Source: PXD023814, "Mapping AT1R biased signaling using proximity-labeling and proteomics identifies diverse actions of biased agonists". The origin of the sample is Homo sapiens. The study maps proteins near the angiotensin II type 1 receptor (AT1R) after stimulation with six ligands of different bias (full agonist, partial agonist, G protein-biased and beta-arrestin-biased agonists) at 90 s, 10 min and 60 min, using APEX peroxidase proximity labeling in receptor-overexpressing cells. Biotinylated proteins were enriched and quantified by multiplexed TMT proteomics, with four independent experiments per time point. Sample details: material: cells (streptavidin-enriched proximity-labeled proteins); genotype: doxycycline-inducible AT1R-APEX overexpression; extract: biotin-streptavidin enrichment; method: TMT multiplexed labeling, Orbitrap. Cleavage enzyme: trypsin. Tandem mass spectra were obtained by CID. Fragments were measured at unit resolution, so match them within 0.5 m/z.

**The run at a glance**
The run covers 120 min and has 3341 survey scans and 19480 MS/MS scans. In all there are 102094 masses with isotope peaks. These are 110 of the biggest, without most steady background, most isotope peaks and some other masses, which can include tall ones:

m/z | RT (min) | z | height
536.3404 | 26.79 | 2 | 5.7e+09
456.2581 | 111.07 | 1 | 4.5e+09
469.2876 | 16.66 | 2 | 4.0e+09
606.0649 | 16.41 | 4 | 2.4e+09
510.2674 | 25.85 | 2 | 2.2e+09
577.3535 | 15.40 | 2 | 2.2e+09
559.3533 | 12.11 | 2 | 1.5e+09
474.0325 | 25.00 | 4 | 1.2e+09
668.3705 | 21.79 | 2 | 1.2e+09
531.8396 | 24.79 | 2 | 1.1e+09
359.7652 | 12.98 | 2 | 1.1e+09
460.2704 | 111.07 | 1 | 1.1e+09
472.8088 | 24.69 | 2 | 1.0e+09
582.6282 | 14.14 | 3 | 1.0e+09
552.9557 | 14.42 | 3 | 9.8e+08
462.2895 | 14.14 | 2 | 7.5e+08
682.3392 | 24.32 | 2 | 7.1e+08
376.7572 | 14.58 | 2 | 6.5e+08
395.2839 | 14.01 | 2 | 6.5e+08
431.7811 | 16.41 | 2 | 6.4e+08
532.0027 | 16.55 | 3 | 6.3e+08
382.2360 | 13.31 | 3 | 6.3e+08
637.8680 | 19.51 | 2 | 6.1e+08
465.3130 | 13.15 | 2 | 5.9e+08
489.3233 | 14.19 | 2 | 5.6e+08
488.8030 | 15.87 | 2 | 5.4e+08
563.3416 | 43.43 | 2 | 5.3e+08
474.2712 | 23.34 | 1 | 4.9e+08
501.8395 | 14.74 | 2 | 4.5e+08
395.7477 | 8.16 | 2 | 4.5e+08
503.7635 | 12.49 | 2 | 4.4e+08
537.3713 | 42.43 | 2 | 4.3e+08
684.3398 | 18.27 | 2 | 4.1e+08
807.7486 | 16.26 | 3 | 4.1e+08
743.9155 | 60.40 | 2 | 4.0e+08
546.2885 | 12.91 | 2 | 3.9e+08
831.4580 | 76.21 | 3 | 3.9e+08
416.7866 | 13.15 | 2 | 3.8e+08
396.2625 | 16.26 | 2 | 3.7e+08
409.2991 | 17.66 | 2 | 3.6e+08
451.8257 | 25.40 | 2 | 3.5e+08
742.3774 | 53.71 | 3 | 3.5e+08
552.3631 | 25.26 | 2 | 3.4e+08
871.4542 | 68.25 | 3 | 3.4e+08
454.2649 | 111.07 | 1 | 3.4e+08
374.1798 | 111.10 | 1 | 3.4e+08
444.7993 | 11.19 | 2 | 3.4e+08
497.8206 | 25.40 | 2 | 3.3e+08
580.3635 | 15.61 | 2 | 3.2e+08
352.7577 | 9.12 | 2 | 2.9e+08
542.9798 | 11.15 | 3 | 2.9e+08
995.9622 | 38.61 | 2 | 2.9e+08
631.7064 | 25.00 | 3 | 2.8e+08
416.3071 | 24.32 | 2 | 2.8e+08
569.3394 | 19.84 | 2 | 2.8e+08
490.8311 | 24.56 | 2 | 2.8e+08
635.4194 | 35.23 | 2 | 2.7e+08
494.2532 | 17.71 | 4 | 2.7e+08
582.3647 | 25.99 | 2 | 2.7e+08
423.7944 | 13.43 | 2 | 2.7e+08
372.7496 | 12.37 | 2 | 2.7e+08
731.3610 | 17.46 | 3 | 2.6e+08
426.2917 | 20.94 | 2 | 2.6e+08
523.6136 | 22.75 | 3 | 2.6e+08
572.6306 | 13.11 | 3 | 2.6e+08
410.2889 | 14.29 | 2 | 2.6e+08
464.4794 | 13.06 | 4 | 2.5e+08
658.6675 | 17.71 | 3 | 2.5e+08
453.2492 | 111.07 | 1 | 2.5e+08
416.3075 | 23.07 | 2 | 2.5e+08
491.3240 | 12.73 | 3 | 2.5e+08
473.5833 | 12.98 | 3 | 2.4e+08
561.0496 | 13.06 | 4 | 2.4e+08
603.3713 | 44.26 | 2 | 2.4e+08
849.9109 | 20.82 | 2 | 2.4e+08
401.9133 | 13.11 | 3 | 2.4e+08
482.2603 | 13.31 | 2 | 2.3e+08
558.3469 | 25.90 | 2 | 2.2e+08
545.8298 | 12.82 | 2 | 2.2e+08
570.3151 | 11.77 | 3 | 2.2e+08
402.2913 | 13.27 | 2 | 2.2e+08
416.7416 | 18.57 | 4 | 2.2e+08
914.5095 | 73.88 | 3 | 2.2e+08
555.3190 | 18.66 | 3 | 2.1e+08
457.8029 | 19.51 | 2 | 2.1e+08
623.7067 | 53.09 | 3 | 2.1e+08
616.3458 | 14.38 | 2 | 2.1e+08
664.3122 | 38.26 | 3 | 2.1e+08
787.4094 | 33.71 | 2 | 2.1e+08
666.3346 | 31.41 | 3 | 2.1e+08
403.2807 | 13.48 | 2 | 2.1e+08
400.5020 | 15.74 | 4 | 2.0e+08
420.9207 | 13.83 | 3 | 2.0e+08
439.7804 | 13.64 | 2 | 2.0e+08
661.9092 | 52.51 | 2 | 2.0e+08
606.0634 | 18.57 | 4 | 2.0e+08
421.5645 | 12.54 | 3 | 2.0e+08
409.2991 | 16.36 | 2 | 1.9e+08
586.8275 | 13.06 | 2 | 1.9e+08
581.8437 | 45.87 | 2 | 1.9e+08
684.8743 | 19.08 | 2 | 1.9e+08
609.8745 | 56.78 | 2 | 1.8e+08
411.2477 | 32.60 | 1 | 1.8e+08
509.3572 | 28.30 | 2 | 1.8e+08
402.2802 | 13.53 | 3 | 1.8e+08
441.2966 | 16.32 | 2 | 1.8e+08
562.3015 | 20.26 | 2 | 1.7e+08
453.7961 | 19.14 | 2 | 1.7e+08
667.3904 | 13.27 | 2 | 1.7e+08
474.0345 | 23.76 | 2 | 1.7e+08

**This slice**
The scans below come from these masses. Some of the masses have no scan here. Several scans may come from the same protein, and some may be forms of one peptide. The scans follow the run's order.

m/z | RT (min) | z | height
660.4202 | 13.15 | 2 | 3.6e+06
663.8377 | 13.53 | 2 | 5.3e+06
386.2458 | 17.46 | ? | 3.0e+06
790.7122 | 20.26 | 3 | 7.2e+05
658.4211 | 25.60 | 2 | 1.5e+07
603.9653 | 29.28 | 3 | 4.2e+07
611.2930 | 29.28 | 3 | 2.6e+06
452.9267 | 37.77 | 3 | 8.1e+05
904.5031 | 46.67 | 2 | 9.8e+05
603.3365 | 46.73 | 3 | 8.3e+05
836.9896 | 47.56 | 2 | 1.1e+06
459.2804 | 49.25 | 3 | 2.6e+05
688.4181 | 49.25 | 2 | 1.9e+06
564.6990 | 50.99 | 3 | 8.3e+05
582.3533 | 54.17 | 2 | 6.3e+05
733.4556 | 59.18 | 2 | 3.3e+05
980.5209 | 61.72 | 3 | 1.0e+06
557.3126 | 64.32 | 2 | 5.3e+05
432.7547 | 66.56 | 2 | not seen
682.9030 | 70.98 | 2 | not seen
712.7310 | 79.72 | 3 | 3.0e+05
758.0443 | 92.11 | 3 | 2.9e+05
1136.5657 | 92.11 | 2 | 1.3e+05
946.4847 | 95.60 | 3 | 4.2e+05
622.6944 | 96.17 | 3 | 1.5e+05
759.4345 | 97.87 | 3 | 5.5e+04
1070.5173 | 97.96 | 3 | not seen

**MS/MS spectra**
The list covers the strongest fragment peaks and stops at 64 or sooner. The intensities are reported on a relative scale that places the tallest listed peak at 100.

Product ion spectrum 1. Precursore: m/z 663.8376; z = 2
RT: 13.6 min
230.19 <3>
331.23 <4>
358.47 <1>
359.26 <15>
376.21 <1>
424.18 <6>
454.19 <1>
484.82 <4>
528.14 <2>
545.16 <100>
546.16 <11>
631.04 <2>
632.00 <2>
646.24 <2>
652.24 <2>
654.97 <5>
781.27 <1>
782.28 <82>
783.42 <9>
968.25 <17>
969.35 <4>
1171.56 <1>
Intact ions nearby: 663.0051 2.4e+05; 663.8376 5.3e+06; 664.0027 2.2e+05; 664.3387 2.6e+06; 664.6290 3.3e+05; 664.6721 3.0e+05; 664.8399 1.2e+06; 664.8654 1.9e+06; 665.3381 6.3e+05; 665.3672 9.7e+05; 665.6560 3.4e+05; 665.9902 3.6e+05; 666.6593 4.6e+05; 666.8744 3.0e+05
Marked peaks:
- 545.16: y4
- 968.25: y8
- 484.82: y8 2+
- 359.26: b1 +[TMT6plex]-E
- 782.28: b5
- 528.14: y4-NH3
- 331.23: a1
- 654.97: p-H2O 2+
- 546.16: y4 iso1
- 783.42: b5 iso1
- 969.35: y8 iso1
Peptide: [TMT6plex]-EPPNDPC[Carbamidomethyl]LR [0.90]

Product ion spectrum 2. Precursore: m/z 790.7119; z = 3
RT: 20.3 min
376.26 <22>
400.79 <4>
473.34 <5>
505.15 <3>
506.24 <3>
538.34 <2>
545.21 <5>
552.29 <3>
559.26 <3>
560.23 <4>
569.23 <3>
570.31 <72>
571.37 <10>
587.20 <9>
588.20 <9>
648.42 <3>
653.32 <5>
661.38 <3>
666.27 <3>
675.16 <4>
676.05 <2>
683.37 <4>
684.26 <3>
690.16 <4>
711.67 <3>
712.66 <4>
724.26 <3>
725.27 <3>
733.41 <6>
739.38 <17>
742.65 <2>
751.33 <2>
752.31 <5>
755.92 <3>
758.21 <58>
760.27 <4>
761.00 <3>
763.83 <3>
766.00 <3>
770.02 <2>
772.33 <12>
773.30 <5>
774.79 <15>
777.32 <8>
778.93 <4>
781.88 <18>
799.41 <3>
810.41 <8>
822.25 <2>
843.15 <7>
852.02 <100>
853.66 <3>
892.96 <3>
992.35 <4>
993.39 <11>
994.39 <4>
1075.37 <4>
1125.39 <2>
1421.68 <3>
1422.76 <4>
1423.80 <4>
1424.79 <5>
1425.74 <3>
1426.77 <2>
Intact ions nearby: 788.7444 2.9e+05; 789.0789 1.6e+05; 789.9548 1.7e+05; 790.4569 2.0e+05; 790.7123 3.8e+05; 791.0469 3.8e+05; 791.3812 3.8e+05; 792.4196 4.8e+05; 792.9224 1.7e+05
Marked peaks:
- 376.26: y1 +K[TMT6plex]
- 473.34: y2 +P
- 570.31: y3 +P
- 751.33: y4 +T[Phospho]
- 545.21: b3 +[TMT6plex]-AED
- 1125.39: b8
- 739.38: b11 2+ +SHQ
- 774.79: b12 2+ +A
- 810.41: b13 2+ +A
- 653.32: y4-H3PO4
- 733.41: y4-H2O
- 852.02: b14-H3PO4 2+
- 758.21: p-H3PO4 3+
- 571.37: y3 iso1
Peptide: [TMT6plex]-AEDMYSAQSHQAAT[Phospho]PPK[TMT6plex] [0.99]

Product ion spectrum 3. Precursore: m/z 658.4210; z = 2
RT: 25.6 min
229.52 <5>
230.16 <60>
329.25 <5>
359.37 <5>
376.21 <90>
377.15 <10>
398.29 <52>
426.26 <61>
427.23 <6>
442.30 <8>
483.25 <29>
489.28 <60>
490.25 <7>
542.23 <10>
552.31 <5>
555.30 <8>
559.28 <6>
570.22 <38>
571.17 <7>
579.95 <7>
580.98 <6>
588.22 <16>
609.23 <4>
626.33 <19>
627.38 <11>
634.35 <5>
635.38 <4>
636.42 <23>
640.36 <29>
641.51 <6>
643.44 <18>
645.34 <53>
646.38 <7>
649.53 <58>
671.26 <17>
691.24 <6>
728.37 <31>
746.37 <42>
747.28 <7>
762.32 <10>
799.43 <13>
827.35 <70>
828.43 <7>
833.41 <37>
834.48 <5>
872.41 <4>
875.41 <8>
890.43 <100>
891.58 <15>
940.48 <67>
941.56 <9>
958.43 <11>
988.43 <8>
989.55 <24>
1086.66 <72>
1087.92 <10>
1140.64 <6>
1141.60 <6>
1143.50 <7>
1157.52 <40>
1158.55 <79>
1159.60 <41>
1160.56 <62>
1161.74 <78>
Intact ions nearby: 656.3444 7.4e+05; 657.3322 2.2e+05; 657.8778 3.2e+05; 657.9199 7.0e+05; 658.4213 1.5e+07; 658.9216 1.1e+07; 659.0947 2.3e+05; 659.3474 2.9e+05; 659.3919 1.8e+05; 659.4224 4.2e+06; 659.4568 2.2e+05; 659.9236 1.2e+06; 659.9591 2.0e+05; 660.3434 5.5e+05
Marked peaks:
- 376.21: y1 +K[TMT6plex]
- 489.28: y2 +I
- 588.22: y3 +V
- 645.34: y4 +G
- 746.37: y5 +T
- 833.41: y6 +S
- 890.43: y7 +G
- 989.55: y8 +V
- 426.26: b2 +[TMT6plex]-PV
- 483.25: b3 +G
- 570.22: b4 +S
- 671.26: b5 +T
- 728.37: b6 +G
- 827.35: b7 +V
- 940.48: b8 +I
- 872.41: y7-H2O
- 552.31: b4-H2O
- 398.29: a2
- 542.23: a4
- 799.43: a7
- 649.53: p-H2O 2+
- 377.15: y1 iso1
- 427.23: b2 iso1
- 490.25: y2 iso1
- 571.17: b4 iso1
- 646.38: y4 iso1
- 747.28: y5 iso1
- 828.43: b7 iso1
- 834.48: y6 iso1
- 891.58: y7 iso1
- 941.56: b8 iso1
Peptide: [TMT6plex]-PVGSTGVIK[TMT6plex] [0.99]

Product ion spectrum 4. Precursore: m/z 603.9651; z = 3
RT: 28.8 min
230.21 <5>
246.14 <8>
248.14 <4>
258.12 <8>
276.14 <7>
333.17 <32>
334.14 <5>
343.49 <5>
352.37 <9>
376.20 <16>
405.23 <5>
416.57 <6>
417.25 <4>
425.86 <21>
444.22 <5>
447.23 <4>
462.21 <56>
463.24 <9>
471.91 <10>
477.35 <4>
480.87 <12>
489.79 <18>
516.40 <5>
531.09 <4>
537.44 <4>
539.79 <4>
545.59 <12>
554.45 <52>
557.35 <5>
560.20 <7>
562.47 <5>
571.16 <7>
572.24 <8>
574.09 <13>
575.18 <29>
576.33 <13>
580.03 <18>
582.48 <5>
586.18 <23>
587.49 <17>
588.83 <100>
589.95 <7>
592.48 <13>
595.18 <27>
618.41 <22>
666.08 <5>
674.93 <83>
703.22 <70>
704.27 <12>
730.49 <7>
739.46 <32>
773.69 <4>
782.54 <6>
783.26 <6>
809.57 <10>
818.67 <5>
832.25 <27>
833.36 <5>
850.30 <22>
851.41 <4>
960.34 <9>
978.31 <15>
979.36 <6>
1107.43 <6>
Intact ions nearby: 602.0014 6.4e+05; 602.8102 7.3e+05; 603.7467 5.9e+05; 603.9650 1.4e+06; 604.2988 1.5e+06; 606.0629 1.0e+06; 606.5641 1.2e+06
Marked peaks:
- 246.14: y2 +AR
- 333.17: y3 +S
- 462.21: y4 +E
- 575.18: y5 +L
- 832.25: y7 +EQ
- 416.57: y7 2+
- 960.34: y8 +Q
- 574.09: b3 +[TMT6plex]-SEQ
- 850.30: b5 +EF
- 978.31: b6 +Q
- 489.79: b6 2+
- 618.41: b8 2+ +EQ
- 674.93: b9 2+ +L
- 739.46: b10 2+ +E
- 480.87: y8 2+ or b6-H2O 2+
- 554.45: y9 2+ or b7 2+
- 703.22: y6 or b4
- 463.24: y4 iso1
- 576.33: y5 iso1
- 851.41: b5 iso1
- 979.36: b6 iso1
Peptide: [TMT6plex]-SEQEFQEQLESAR [0.99]

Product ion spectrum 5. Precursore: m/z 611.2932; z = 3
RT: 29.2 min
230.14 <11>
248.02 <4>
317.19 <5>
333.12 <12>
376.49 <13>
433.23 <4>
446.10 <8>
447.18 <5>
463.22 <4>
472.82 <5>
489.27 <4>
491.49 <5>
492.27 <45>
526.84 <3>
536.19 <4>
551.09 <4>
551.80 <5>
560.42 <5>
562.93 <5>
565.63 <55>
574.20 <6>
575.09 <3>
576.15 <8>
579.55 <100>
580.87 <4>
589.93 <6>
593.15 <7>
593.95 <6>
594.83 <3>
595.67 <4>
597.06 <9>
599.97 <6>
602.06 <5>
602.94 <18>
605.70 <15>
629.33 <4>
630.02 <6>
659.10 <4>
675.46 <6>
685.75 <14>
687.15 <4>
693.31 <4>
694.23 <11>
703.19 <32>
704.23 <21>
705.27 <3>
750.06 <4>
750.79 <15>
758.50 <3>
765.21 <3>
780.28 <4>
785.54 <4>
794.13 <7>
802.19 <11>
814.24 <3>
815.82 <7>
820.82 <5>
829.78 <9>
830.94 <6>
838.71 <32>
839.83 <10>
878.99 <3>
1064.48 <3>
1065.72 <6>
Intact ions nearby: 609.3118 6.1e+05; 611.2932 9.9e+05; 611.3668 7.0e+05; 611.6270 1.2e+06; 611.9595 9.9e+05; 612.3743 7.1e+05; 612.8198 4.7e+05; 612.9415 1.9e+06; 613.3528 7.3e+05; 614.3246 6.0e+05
Compared with scan 4, this peptide measures about 21.98 Da heavier. The peaks in common include scan 4's b3 and y3. Moved by the same mass, divided by the ion's charge: that scan's b9 2+ to 685.75, b10 2+ to 750.79.
Marked peaks:
- 333.12: y3 +SAR
- 694.23: y11 2+
- 317.19: b1 +[TMT6plex]-S
- 446.10: b2 +E
- 574.20: b3 +Q
- 685.75: b9 2+
- 750.79: b10 2+ +E
- 829.78: b12 2+ +SA
- 565.63: y9 2+ or b7 2+
- 703.19: b4 or y6
Peptide: [TMT6plex]-SEQEFQEQLESAR + a sodium ion in place of a proton (+21.982 Da) (site open) [0.90]

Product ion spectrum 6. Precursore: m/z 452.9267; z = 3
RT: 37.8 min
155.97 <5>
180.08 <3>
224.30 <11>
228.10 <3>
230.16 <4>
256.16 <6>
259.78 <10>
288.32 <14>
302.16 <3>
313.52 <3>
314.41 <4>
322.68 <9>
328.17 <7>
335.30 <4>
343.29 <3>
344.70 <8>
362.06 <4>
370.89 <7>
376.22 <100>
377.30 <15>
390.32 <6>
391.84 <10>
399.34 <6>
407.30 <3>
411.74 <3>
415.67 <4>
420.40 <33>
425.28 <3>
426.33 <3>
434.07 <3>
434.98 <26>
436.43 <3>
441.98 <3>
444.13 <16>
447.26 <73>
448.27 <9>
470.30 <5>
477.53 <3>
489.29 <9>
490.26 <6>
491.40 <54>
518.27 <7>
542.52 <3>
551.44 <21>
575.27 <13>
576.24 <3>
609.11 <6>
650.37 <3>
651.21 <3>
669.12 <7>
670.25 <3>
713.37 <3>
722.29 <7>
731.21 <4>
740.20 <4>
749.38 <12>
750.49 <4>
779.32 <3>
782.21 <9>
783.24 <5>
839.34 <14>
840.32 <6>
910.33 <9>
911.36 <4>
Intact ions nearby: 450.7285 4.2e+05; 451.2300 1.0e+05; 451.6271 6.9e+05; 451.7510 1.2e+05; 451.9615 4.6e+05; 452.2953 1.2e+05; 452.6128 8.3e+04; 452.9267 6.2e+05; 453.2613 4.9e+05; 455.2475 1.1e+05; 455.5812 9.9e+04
Marked peaks:
- 376.22: y1 +K[TMT6plex]
- 447.26: y2 +A
- 224.30: y2 2+
- 518.27: y3 +A
- 259.78: y3 2+
- 575.27: y4 +G
- 288.32: y4 2+
- 782.21: b5
- 391.84: b5 2+
- 839.34: b6 +G
- 420.40: b6 2+
- 910.33: b7 +A
- 491.40: b8 2+ +A
- 377.30: y1 iso1
- 448.27: y2 iso1
- 576.24: y4 iso1
- 783.24: b5 iso1
- 840.32: b6 iso1
Peptide: [TMT6plex]-ESHAQGAAK[TMT6plex] [0.95]

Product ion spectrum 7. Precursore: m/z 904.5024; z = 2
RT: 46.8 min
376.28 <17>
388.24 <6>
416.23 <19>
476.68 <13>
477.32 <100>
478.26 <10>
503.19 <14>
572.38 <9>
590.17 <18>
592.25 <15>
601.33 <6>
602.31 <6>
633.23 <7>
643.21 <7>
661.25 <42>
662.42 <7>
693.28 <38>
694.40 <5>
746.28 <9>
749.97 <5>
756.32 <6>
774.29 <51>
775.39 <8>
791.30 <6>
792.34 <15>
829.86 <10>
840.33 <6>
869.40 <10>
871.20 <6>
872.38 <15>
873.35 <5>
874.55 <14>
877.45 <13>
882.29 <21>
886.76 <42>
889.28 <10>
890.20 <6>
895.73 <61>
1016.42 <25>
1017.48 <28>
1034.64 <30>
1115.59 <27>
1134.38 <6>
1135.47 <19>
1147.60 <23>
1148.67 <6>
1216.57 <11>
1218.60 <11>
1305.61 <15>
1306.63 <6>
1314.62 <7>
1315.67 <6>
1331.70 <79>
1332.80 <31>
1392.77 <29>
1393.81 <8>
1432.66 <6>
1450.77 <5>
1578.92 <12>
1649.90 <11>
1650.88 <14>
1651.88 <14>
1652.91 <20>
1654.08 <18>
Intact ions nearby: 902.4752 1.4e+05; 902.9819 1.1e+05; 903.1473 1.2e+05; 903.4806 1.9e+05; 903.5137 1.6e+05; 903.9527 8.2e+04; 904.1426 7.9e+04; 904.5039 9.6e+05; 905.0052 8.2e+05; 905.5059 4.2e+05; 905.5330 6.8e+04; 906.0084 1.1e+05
Marked peaks:
- 376.28: y1 +K[TMT6plex]
- 477.32: y2 +T
- 592.25: y3 +D
- 693.28: y4 +T
- 792.34: y5 +V
- 1034.64: y7 +QN
- 1147.60: y8 +I
- 1218.60: y9 +A
- 1305.61: y10 +S
- 1392.77: y11 +S
- 416.23: b1 +[TMT6plex]-W
- 503.19: b2 +S
- 590.17: b3 +S
- 661.25: b4 +A
- 774.29: b5 +I
- 1016.42: b7 +QN
- 1115.59: b8 +V
- 1216.57: b9 +T
- 1331.70: b10 +D
- 1432.66: b11 +T
- 1017.48: y7-NH3
- 572.38: b3-H2O
- 643.21: b4-H2O
- 756.32: b5-H2O
- 1314.62: b10-NH3
- 388.24: a1
- 633.23: a4
- 746.28: a5
- 895.73: p-H2O 2+
- 478.26: y2 iso1
- 662.42: b4 iso1
- 694.40: y4 iso1
- 1148.67: y8 iso1
- 1306.63: y10 iso1
- 1315.67: b10-NH3 iso1
- 1332.80: b10 iso1
- 1393.81: y11 iso1
Peptide: [TMT6plex]-WSSAIQNVTDTK[TMT6plex] [0.99]

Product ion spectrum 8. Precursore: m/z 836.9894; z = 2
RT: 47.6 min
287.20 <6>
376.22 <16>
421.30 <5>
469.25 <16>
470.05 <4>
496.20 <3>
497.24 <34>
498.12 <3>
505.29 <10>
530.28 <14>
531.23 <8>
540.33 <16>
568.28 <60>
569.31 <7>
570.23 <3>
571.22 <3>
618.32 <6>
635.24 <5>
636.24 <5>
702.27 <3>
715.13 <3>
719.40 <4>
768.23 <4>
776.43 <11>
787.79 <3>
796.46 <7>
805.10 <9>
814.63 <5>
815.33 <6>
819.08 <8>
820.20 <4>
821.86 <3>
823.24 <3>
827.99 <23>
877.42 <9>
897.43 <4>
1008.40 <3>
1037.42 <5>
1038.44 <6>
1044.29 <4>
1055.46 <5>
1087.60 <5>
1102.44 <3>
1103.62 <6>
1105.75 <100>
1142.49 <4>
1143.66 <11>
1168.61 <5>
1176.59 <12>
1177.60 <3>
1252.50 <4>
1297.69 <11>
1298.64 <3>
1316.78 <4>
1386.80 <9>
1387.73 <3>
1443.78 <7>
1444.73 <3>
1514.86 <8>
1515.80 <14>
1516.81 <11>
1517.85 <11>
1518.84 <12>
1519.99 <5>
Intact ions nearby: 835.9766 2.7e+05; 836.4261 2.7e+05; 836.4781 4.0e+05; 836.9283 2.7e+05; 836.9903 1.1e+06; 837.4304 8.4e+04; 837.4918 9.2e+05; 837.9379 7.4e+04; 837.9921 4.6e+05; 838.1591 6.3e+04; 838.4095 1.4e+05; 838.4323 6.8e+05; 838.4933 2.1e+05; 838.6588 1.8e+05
Marked peaks:
- 376.22: y1 +K[TMT6plex]
- 505.29: y2 +E
- 618.32: y3 +I
- 719.40: y4 +T
- 776.43: y5 +G
- 877.42: y6 +T
- 1105.75: y8 +PM
- 1176.59: y9 +A
- 1386.80: y11 +PL
- 287.20: b1 +[TMT6plex]-G
- 497.24: b3 +PL
- 568.28: b4 +A
- 796.46: b6 +PM
- 897.43: b7 +T
- 1055.46: b9 +GT
- 1168.61: b10 +I
- 1297.69: b11 +E
- 1087.60: y8-H2O
- 469.25: a3
- 540.33: a4
- 827.99: p-H2O 2+
- 498.12: b3 iso1
- 569.31: b4 iso1
- 1177.60: y9 iso1
- 1298.64: b11 iso1
- 1387.73: y11 iso1
Peptide: [TMT6plex]-GPLAPMTGTIEK[TMT6plex] [0.99]

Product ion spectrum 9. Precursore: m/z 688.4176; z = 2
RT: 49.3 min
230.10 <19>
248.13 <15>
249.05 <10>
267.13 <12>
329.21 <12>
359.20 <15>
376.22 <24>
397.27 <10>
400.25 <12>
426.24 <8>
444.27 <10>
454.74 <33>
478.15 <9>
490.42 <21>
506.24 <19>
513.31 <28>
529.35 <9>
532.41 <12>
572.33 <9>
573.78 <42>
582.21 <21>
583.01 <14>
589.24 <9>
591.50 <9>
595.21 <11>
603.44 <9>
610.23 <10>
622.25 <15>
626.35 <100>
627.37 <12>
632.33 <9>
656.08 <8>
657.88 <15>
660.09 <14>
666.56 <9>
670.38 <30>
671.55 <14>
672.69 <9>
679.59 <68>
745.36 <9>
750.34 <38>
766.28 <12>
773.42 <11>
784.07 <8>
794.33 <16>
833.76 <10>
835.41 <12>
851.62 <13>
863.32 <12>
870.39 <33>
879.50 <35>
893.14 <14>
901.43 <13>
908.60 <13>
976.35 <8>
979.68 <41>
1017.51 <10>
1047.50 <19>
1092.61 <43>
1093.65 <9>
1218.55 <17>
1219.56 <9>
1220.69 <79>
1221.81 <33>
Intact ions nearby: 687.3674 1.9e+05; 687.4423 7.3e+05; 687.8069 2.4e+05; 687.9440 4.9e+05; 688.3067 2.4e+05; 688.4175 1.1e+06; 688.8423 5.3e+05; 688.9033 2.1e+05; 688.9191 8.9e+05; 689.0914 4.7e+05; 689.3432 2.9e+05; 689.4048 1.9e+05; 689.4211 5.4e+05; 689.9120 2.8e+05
Marked peaks:
- 397.27: y3 +LQH
- 582.21: y6 +GGA
- 750.34: y8 +PA
- 863.32: y9 +L
- 976.35: y10 +L
- 1047.50: y11 +A
- 329.21: b1 +[TMT6plex]-V
- 400.25: b2 +A
- 513.31: b3 +L
- 626.35: b4 +L
- 794.33: b6 +PA
- 851.62: b7 +G
- 908.60: b8 +G
- 979.68: b9 +A
- 1092.61: b10 +L
- 1220.69: b11 +Q
- 679.59: p-H2O 2+
- 627.37: b4 iso1
- 1093.65: b10 iso1
- 1221.81: b11 iso1
Peptide: [TMT6plex]-VALLPAGGALQH [0.99]

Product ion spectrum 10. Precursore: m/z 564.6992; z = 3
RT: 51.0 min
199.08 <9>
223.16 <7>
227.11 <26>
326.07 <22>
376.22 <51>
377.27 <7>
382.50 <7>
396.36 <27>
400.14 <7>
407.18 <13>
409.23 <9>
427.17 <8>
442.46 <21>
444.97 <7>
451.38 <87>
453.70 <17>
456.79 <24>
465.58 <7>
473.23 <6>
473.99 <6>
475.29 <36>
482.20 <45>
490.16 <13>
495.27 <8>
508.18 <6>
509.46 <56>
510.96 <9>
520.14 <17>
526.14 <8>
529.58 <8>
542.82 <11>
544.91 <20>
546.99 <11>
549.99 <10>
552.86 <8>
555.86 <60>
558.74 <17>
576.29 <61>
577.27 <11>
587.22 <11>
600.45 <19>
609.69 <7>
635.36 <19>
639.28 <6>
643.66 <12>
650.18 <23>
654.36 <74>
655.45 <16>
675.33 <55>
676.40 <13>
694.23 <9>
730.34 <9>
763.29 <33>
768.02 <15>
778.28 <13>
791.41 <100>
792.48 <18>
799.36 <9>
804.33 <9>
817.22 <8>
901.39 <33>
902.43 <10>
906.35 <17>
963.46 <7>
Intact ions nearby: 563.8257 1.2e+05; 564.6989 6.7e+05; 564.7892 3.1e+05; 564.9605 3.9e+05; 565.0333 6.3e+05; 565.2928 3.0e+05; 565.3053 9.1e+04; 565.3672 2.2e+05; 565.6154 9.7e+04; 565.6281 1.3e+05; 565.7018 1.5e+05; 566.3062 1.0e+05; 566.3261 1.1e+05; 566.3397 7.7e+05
Marked peaks:
- 376.22: y1 +K[TMT6plex]
- 475.29: y2 +V
- 576.29: y3 +T
- 675.33: y4 +V
- 804.33: y5 +E
- 901.39: y6 +P
- 451.38: y6 2+
- 654.36: b4
- 791.41: b5 +H
- 396.36: b5 2+
- 509.46: b7 2+ +PE
- 549.99: b8-H2O 2+
- 600.45: b9-H2O 2+
- 377.27: y1 iso1
- 577.27: y3 iso1
- 655.45: b4 iso1
- 676.40: y4 iso1
- 792.48: b5 iso1
- 902.43: y6 iso1
Peptide: [TMT6plex]-LVIVHPEVTVK[TMT6plex] [0.99]

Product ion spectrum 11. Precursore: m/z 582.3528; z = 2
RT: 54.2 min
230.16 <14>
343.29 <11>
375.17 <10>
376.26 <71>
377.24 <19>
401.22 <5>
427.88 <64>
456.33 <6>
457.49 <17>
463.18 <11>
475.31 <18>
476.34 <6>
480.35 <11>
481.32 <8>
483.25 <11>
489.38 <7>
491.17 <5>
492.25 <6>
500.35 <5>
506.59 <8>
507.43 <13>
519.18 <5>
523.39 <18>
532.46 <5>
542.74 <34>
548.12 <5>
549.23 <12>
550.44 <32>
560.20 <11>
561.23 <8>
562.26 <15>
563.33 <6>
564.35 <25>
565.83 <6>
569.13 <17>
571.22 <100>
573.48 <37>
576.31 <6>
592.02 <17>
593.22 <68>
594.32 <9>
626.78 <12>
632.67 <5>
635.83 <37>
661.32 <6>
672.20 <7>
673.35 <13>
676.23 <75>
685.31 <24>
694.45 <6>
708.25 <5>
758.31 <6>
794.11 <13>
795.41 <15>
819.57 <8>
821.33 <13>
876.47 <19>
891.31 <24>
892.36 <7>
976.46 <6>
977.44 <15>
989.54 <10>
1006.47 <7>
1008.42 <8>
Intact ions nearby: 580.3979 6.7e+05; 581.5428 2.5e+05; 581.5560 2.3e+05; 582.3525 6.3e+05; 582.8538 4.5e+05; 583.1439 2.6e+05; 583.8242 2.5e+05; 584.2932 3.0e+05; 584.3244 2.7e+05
Marked peaks:
- 492.25: y4
- 593.22: y5 +T
- 708.25: y6 +D
- 821.33: y7 +I
- 343.29: b1 +[TMT6plex]-L
- 456.33: b2 +I
- 571.22: b3 +D
- 672.20: b4 +T
- 819.57: b5 +F
- 876.47: b6 +G
- 989.54: b7 +I
- 576.31: y5-NH3
- 573.48: p-H2O 2+
- 594.32: y5 iso1
Peptide: [TMT6plex]-LIDTFGIR [0.99]

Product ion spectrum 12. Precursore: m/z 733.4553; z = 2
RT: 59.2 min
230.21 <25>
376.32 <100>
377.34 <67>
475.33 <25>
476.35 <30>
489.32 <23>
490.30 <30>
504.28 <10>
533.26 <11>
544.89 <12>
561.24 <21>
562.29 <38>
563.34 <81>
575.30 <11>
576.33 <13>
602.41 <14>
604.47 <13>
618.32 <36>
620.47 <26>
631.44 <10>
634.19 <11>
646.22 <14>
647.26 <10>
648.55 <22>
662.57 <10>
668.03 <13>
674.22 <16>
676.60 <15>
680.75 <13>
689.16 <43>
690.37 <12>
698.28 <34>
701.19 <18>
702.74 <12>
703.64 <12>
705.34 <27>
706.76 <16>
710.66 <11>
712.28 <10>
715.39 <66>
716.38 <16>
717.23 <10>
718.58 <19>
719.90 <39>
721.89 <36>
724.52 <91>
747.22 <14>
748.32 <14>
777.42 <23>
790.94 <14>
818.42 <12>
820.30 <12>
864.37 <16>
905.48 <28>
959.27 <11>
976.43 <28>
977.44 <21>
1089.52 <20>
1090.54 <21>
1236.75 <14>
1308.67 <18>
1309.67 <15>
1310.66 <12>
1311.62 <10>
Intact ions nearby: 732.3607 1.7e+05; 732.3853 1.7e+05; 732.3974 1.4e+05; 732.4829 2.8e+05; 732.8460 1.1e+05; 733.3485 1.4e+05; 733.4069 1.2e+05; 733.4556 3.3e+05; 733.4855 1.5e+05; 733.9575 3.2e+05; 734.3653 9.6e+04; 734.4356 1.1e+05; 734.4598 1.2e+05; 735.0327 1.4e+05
Marked peaks:
- 376.32: y1 +K[TMT6plex]
- 489.32: y2 +I
- 602.41: y3 +L
- 689.16: y4 +S
- 818.42: y5 +E
- 905.48: y6 +S
- 976.43: y7 +A
- 1089.52: y8 +L
- 490.30: b2 +[TMT6plex]-FL
- 561.24: b3 +A
- 777.42: b5 +SE
- 864.37: b6 +S
- 1090.54: b8 +LI
- 533.26: a3
- 724.52: p-H2O 2+
Peptide: [TMT6plex]-FLASESLIK[TMT6plex] [0.99]

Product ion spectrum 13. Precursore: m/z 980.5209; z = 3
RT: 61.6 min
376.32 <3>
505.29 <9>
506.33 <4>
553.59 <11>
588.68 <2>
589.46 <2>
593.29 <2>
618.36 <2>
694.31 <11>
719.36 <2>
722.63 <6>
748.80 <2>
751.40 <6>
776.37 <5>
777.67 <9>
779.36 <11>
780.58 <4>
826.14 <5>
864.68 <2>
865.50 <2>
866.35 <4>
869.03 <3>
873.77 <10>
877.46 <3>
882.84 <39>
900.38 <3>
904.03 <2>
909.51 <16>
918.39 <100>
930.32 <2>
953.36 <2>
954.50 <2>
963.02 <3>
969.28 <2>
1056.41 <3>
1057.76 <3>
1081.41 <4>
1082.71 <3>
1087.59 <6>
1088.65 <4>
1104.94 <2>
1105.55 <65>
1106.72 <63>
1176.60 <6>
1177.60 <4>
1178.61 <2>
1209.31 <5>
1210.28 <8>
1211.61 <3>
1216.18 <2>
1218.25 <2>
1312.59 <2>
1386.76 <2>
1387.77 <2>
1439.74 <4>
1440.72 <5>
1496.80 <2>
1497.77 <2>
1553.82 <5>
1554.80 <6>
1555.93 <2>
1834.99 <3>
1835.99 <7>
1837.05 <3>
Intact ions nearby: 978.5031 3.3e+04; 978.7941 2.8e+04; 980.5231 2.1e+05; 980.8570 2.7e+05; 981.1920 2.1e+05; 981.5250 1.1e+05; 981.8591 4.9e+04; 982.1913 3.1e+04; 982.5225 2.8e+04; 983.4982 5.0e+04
Against scan 8, the neutral mass is about 1266.58 Da heavier. Shared peaks include scan 8's y2, y3, y4, y5, y6, y8, y9 and y11. Shifted by that mass: scan 8's b1 to 1553.82 (b13 here), b4 to 1834.99 (b16 here).
Marked peaks:
- 376.32: y1 +K[TMT6plex]
- 505.29: y2 +E
- 618.36: y3 +I
- 719.36: y4 +T
- 776.37: y5 +G
- 877.46: y6 +T
- 1105.55: y8 +PM
- 553.59: y8 2+
- 1176.60: y9 +A
- 1386.76: y11 +PL
- 694.31: y11 2+
- 722.63: y12 2+ +G
- 593.29: b3 +[TMT6plex]-YLS
- 779.36: b5 +SV
- 866.35: b6 +S
- 953.36: b7 +S
- 1439.74: b11
- 1496.80: b12 +G
- 748.80: b12 2+
- 1553.82: b13 +G
- 777.67: b13 2+
- 882.84: b15 2+ +PL
- 1834.99: b16 +A
- 918.39: b16 2+
- 1082.71: b19 2+ +PMT
- 1087.59: y8-H2O
- 873.77: b15-H2O 2+ or b15-NH3 2+
- 1088.65: y8-H2O iso1
- 1177.60: y9 iso1
- 1387.77: y11 iso1
- 1497.77: b12 iso1
- 1554.80: b13 iso1
Peptide: [TMT6plex]-YLSSVSSQETQGGPLAPMTGTIEK[TMT6plex] [0.99]

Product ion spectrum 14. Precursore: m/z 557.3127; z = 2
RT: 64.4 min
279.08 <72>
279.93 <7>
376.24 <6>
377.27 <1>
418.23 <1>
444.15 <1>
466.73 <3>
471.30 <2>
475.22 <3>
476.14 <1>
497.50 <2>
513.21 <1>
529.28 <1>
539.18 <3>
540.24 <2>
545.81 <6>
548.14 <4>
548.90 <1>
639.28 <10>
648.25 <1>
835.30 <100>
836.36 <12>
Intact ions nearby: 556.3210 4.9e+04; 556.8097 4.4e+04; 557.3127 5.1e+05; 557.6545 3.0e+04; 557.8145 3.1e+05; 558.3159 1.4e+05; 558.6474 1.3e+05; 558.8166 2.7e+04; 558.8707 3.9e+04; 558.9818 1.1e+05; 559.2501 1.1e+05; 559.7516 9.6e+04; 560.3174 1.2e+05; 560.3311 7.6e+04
Marked peaks:
- 279.08: y2 +PY
- 475.22: y4 +PV
- 639.28: b3 +[TMT6plex]-FVY
- 835.30: b5 +PV
- 548.14: p-H2O 2+
- 836.36: b5 iso1
Peptide: [TMT6plex]-FVYPVPY [0.95]

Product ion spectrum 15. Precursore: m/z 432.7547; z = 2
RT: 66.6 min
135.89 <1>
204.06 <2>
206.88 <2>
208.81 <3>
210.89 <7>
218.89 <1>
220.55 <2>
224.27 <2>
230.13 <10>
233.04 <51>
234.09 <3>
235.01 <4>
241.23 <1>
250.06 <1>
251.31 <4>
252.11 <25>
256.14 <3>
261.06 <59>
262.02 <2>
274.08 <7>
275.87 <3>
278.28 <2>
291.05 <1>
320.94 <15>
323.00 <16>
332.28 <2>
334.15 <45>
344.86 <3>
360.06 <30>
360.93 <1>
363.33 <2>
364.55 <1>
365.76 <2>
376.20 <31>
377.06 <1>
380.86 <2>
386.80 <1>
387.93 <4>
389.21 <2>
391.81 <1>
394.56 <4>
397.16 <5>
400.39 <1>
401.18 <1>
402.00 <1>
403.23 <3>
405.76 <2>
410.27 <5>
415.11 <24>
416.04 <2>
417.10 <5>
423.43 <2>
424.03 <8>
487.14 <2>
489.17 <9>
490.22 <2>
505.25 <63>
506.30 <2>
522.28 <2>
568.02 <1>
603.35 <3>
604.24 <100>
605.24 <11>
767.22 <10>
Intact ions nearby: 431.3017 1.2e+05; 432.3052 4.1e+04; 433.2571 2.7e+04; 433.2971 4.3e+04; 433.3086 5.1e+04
Marked peaks: no assignments
Peptide: unidentified

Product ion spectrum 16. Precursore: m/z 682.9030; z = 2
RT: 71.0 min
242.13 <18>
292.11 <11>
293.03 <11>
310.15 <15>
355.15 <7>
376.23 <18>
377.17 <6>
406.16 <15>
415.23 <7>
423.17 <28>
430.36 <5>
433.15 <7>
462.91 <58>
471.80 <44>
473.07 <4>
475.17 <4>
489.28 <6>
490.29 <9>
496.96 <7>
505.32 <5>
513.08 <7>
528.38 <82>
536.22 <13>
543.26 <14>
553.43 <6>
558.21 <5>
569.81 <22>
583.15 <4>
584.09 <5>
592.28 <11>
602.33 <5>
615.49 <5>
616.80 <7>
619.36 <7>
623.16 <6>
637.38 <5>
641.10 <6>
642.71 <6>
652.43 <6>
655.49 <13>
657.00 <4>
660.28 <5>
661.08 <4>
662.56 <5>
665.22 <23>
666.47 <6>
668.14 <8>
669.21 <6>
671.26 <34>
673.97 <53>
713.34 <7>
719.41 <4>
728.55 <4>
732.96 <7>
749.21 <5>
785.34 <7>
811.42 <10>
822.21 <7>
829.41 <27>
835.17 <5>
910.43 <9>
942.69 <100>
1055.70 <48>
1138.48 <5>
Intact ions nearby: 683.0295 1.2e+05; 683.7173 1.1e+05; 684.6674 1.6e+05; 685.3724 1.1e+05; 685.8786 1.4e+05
Marked peaks:
- 310.15: y2 +QY
- 423.17: y3 +L
- 536.22: y4 +I
- 637.38: y5 +T
- 430.36: b2 +[TMT6plex]-SL
- 543.26: b3 +L
- 671.26: b4 +Q
- 728.55: b5 +G
- 829.41: b6 +T
- 942.69: b7 +I
- 1055.70: b8 +L
- 292.11: y2-H2O
- 293.03: y2-NH3
- 406.16: y3-NH3
- 619.36: y5-H2O
- 811.42: b6-H2O
- 673.97: p-H2O 2+
Peptide: [TMT6plex]-SLLQGTILQY [0.99]

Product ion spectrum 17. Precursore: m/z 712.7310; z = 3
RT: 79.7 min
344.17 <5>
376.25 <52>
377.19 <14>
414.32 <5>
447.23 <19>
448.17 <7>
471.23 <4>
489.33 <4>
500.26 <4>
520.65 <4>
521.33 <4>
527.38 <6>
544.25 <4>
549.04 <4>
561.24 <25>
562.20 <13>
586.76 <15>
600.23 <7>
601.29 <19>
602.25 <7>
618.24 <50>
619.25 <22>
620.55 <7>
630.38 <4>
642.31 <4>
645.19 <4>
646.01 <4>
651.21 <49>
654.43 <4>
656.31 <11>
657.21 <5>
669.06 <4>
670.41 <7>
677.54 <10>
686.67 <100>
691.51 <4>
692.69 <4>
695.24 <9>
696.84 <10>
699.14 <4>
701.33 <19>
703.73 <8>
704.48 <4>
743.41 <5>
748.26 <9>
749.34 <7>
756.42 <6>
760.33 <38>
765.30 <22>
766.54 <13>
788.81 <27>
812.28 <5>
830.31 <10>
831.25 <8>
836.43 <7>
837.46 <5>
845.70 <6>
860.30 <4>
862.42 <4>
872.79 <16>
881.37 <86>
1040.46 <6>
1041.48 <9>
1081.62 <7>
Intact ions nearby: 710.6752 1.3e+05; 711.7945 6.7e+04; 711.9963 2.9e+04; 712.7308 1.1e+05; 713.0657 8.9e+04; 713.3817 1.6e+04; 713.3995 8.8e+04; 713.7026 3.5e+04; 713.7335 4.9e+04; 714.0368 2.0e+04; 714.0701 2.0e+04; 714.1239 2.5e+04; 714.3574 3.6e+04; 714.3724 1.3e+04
Marked peaks:
- 376.25: y1 +K[TMT6plex]
- 447.23: y2 +A
- 561.24: y3 +N
- 618.24: y4 +G
- 765.30: y5 +F
- 836.43: y6 +A
- 414.32: b2 +[TMT6plex]-AI
- 527.38: b3 +L
- 656.31: b4 +E
- 743.41: b5 +S
- 830.31: b6 +S
- 1040.46: b8 +PI
- 586.76: b9 2+ +M
- 651.21: b10 2+ +E
- 686.67: b11 2+ +A
- 760.33: b12 2+ +F
- 788.81: b13 2+ +G
- 881.37: b15 2+ +NA
- 544.25: y3-NH3
- 600.23: y4-H2O
- 601.29: y4-NH3
- 748.26: y5-NH3
- 677.54: b11-H2O 2+
- 377.19: y1 iso1
- 448.17: y2 iso1
- 602.25: y4-NH3 iso1
- 619.25: y4 iso1
- 657.21: b4 iso1
Peptide: [TMT6plex]-AILESSPIMEAFGNAK[TMT6plex] [0.99]

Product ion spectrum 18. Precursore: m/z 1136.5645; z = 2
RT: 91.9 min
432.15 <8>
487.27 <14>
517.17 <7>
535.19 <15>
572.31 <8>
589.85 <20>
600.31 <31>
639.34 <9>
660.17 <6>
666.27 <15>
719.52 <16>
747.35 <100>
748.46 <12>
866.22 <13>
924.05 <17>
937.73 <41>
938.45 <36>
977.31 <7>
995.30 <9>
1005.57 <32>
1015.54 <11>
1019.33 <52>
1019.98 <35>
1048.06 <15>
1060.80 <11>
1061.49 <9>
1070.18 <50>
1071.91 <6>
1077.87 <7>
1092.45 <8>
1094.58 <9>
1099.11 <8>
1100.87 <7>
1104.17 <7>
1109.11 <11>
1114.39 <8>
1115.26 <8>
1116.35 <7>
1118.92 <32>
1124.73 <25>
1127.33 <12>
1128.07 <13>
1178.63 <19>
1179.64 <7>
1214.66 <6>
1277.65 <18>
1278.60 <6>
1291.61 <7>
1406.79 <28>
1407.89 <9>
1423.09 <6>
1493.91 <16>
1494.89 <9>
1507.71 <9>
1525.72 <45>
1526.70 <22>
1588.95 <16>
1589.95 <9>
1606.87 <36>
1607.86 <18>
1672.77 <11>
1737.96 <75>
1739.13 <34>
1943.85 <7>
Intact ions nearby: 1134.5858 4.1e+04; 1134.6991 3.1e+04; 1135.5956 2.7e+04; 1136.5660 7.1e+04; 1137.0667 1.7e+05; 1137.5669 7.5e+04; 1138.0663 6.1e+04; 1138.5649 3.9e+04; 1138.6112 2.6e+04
Marked peaks:
- 535.19: y4
- 666.27: y5 +M
- 866.22: y7 +SI
- 995.30: y8 +E
- 1094.58: y9 +V
- 1525.72: y13
- 1672.77: y14 +F
- 1943.85: y17 +TGL
- 487.27: b3 +[TMT6plex]-VTG
- 600.31: b4 +L
- 747.35: b5 +F
- 1015.54: b8 +PGN
- 1178.63: b9 +Y
- 1277.65: b10 +V
- 1406.79: b11 +E
- 1493.91: b12 +S
- 1606.87: b13 +I
- 1737.96: b14 +M
- 938.45: b15 2+ +H
- 1019.98: b16 2+ +Y
- 1070.18: b17 2+ +T
- 517.17: y4-H2O
- 977.31: y8-H2O
- 1507.71: y13-H2O
- 1588.95: b13-H2O
- 572.31: a4
- 719.52: a5
- 1127.33: p-H2O 2+
- 748.46: b5 iso1
- 1179.64: b9 iso1
- 1278.60: b10 iso1
- 1407.89: b11 iso1
- 1494.89: b12 iso1
- 1526.70: y13 iso1
- 1589.95: b13-H2O iso1
- 1607.86: b13 iso1
- 1739.13: b14 iso1
Peptide: [TMT6plex]-VTGLFPGNYVESIMHYTD [0.99]

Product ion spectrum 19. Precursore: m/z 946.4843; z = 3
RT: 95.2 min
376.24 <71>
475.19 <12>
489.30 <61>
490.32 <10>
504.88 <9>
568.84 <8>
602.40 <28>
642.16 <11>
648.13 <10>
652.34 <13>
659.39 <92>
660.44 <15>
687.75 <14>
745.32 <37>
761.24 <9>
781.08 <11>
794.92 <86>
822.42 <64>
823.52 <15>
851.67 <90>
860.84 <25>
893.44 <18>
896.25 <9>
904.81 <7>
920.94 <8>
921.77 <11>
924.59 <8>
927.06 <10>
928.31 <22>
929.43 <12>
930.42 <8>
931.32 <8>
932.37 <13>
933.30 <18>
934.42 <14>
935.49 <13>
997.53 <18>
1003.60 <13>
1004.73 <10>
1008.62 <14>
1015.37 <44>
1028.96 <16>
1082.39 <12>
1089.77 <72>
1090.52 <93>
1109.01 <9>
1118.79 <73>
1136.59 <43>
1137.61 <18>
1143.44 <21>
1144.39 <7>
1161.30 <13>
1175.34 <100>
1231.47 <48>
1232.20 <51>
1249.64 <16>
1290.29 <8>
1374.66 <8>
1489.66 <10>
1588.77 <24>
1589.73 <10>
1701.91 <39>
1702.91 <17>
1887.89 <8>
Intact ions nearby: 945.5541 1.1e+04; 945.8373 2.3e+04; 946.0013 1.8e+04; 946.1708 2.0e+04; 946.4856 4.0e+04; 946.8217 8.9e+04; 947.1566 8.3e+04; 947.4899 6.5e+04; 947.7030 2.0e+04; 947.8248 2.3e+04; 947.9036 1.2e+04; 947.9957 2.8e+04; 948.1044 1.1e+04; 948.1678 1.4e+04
Marked peaks:
- 376.24: y1 +K[TMT6plex]
- 489.30: y2 +L
- 602.40: y3 +L
- 659.39: y4 +G
- 822.42: y5 +Y
- 1136.59: y7 +WQ
- 568.84: y7 2+
- 1249.64: y8 +I
- 1028.96: y15 2+
- 1015.37: b6
- 1143.44: b7 +Q
- 652.34: b8 2+ +C[Carbamidomethyl]
- 1374.66: b9 +A
- 687.75: b9 2+
- 1489.66: b10 +D
- 745.32: b10 2+
- 1588.77: b11 +V
- 794.92: b11 2+
- 851.67: b12 2+ +I
- 1887.89: b13 +W
- 1008.62: b14 2+ +Q
- 1089.77: b15 2+ +Y
- 1118.79: b16 2+ +G
- 1175.34: b17 2+ +L
- 1231.47: b18 2+ +L
- 490.32: y2 iso1
- 660.44: y4 iso1
- 823.52: y5 iso1
- 1137.61: y7 iso1
- 1144.39: b7 iso1
- 1589.73: b11 iso1
Peptide: [TMT6plex]-YLC[Carbamidomethyl]DAYQC[Carbamidomethyl]ADVIWQYGLLK[TMT6plex] [0.99]

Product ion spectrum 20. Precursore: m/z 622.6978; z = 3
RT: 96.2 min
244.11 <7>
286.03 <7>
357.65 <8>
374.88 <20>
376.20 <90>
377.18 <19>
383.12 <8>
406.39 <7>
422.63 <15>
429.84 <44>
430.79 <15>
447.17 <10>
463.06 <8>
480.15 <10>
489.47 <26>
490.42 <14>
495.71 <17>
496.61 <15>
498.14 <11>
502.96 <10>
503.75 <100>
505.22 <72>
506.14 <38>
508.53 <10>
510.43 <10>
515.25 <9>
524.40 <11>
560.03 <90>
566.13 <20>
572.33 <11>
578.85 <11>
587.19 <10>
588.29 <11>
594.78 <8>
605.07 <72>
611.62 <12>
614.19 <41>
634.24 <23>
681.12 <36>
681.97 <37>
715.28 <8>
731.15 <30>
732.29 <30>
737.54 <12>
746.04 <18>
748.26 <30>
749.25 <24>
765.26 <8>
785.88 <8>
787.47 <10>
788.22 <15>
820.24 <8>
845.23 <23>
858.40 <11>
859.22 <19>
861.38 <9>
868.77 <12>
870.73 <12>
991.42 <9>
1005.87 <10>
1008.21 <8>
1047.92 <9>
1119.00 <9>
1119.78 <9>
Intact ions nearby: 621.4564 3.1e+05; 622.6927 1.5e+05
Marked peaks:
- 376.20: y1 +K[TMT6plex]
- 505.22: y2 +E
- 634.24: y3 +E
- 748.26: y4 +N
- 861.38: y5 +L
- 614.19: y8 2+ +FAF
- 787.47: b5
- 858.40: b6 +A
- 429.84: b6 2+
- 503.75: b7 2+ +F
- 560.03: b8 2+ +L
- 681.12: b10 2+ +NE
- 746.04: b11 2+ +E
- 991.42: y6-NH3
- 377.18: y1 iso1
Peptide: [TMT6plex]-SLPLFAFLNEEK[TMT6plex] [0.99]

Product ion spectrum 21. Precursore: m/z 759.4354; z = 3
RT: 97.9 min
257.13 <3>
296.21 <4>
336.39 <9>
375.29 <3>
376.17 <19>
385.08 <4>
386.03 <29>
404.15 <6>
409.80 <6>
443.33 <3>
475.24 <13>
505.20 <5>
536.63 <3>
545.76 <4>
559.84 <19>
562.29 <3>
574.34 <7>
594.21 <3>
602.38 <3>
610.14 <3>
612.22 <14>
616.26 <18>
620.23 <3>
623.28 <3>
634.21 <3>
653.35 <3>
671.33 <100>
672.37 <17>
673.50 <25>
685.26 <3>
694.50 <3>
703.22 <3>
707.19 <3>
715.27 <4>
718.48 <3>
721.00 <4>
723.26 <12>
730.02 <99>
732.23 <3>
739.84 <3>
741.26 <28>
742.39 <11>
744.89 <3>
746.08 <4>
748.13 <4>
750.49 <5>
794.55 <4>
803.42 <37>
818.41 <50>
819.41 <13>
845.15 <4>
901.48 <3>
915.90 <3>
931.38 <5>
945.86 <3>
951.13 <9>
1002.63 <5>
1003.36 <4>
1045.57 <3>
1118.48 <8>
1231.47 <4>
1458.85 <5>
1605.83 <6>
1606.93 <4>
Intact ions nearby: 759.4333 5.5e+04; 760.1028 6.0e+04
Marked peaks:
- 376.17: y1 +K[TMT6plex]
- 475.24: y2 +V
- 574.34: y3 +V
- 671.33: y4 +P
- 336.39: y4 2+
- 818.41: y5 +F
- 409.80: y5 2+
- 1045.57: y7 +NI
- 1118.48: b8
- 559.84: b8 2+
- 1231.47: b9 +L
- 616.26: b9 2+
- 673.50: b10 2+ +N
- 730.02: b11 2+ +I
- 1605.83: b12 +F
- 803.42: b12 2+
- 901.48: b14 2+ +PV
- 951.13: b15 2+ +V
- 653.35: y4-H2O
- 721.00: b11-H2O 2+
- 672.37: y4 iso1
- 819.41: y5 iso1
- 1606.93: b12 iso1
Peptide: [TMT6plex]-PAFTEEDVLNIFPVVK[TMT6plex] [0.99]

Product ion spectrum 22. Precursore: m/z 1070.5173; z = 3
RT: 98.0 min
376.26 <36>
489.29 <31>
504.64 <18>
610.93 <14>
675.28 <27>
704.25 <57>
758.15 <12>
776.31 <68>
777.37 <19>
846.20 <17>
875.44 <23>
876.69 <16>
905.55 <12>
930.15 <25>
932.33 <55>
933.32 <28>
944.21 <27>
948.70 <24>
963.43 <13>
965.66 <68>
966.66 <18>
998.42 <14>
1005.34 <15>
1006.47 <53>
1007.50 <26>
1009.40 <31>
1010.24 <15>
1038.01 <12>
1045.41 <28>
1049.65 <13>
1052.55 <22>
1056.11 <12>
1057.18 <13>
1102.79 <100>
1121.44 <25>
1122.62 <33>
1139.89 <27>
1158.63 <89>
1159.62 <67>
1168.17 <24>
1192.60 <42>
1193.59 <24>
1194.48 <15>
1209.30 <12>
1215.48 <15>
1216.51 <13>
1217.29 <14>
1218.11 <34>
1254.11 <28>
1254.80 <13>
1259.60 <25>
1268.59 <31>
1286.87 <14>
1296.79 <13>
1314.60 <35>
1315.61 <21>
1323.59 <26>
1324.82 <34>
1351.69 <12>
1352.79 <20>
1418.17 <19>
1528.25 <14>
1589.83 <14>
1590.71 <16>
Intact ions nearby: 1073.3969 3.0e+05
Marked peaks:
- 376.26: y1 +K[TMT6plex]
- 489.29: y2 +L
- 675.28: y3 +W
- 776.31: y4 +T
- 875.44: y5 +V
- 1006.47: y6 +M
- 1121.44: y7 +D
- 1192.60: y8 +A
- 1323.59: y9 +M
- 948.70: y13 2+
- 998.42: y14 2+ +V
- 1139.89: y16 2+ +PW
- 704.25: b4
- 932.33: b6 +NN
- 1215.48: b8 +PW
- 1314.60: b9 +V
- 944.21: b13 2+
- 1009.40: b14 2+ +M
- 1045.41: b15 2+ +A
- 1102.79: b16 2+ +D
- 1168.17: b17 2+ +M
- 1217.29: b18 2+ +V
- 777.37: y4 iso1
- 933.32: b6 iso1
- 1007.50: y6 iso1
- 1193.59: y8 iso1
- 1216.51: b8 iso1
- 1315.61: b9 iso1
Peptide: [TMT6plex]-VFLDNNPWVC[Carbamidomethyl]DC[Carbamidomethyl]HMADMVTWLK[TMT6plex] [0.99]

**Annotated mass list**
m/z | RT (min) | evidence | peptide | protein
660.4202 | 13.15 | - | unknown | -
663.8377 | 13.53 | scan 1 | [TMT6plex]-EPPNDPC[Carbamidomethyl]LR | CYFIP2
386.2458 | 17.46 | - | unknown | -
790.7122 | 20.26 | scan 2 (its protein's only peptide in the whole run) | [TMT6plex]-AEDMYSAQSHQAAT[Phospho]PPK[TMT6plex] | GPRC5C (rests on one peptide)
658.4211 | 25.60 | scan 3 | [TMT6plex]-PVGSTGVIK[TMT6plex] | PDLIM5
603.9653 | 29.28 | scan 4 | [TMT6plex]-SEQEFQEQLESAR | MCCC1
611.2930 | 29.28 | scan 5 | [TMT6plex]-SEQEFQEQLESAR, carrying a sodium ion in place of a proton (+21.982 Da) at an undetermined site | MCCC1
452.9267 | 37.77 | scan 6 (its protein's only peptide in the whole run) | [TMT6plex]-ESHAQGAAK[TMT6plex] | DCLK3 (rests on one peptide)
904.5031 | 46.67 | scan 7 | [TMT6plex]-WSSAIQNVTDTK[TMT6plex] | MYO10
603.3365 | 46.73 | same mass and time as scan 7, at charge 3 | [TMT6plex]-WSSAIQNVTDTK[TMT6plex] | MYO10
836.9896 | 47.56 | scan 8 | [TMT6plex]-GPLAPMTGTIEK[TMT6plex] | MCCC1
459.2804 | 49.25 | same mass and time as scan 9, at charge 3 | [TMT6plex]-VALLPAGGALQH | IRS2
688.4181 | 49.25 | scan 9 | [TMT6plex]-VALLPAGGALQH | IRS2
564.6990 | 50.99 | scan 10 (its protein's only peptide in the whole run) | [TMT6plex]-LVIVHPEVTVK[TMT6plex] | GEMIN4 (rests on one peptide)
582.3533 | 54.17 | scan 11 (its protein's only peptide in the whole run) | [TMT6plex]-LIDTFGIR | FZD6 (rests on one peptide)
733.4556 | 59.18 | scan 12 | [TMT6plex]-FLASESLIK[TMT6plex] | RPL10A
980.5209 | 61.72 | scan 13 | [TMT6plex]-YLSSVSSQETQGGPLAPMTGTIEK[TMT6plex] | MCCC1
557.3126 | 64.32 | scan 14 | [TMT6plex]-FVYPVPY | MPP1
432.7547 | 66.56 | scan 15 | unknown | -
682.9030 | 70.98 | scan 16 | [TMT6plex]-SLLQGTILQY | CYFIP2 (or a close relative)
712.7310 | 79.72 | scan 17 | [TMT6plex]-AILESSPIMEAFGNAK[TMT6plex] | MYO10
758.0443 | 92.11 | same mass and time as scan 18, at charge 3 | [TMT6plex]-VTGLFPGNYVESIMHYTD | ABI1
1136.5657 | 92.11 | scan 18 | [TMT6plex]-VTGLFPGNYVESIMHYTD | ABI1
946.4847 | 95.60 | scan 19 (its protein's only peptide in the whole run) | [TMT6plex]-YLC[Carbamidomethyl]DAYQC[Carbamidomethyl]ADVIWQYGLLK[TMT6plex] | LANCL1 (rests on one peptide)
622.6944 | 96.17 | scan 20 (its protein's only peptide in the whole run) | [TMT6plex]-SLPLFAFLNEEK[TMT6plex] | MTM1 (rests on one peptide)
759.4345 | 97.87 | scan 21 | [TMT6plex]-PAFTEEDVLNIFPVVK[TMT6plex] | CLUH
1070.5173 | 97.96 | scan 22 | [TMT6plex]-VFLDNNPWVC[Carbamidomethyl]DC[Carbamidomethyl]HMADMVTWLK[TMT6plex] | TPBG

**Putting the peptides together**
- Scans 1 and 16: 2 peptides of Cytoplasmic FMR1-interacting protein 2 (CYFIP2, Q96F07). These scans cover residues 525-533 and 963-972 of its 1278 residues. 1 of the peptides could also come from a close relative.
- Scans 4, 5, 8 and 13: 3 peptides of Methylcrotonoyl-CoA carboxylase subunit alpha, mitochondrial (MCCC1, Q96RQ3). These scans cover residues 220-232 and 636-659 of its 725 residues.
- Scans 7 and 17: 2 peptides of Unconventional myosin-X (MYO10, Q9HD67). These scans cover residues 196-211 and 1488-1499 of its 2058 residues.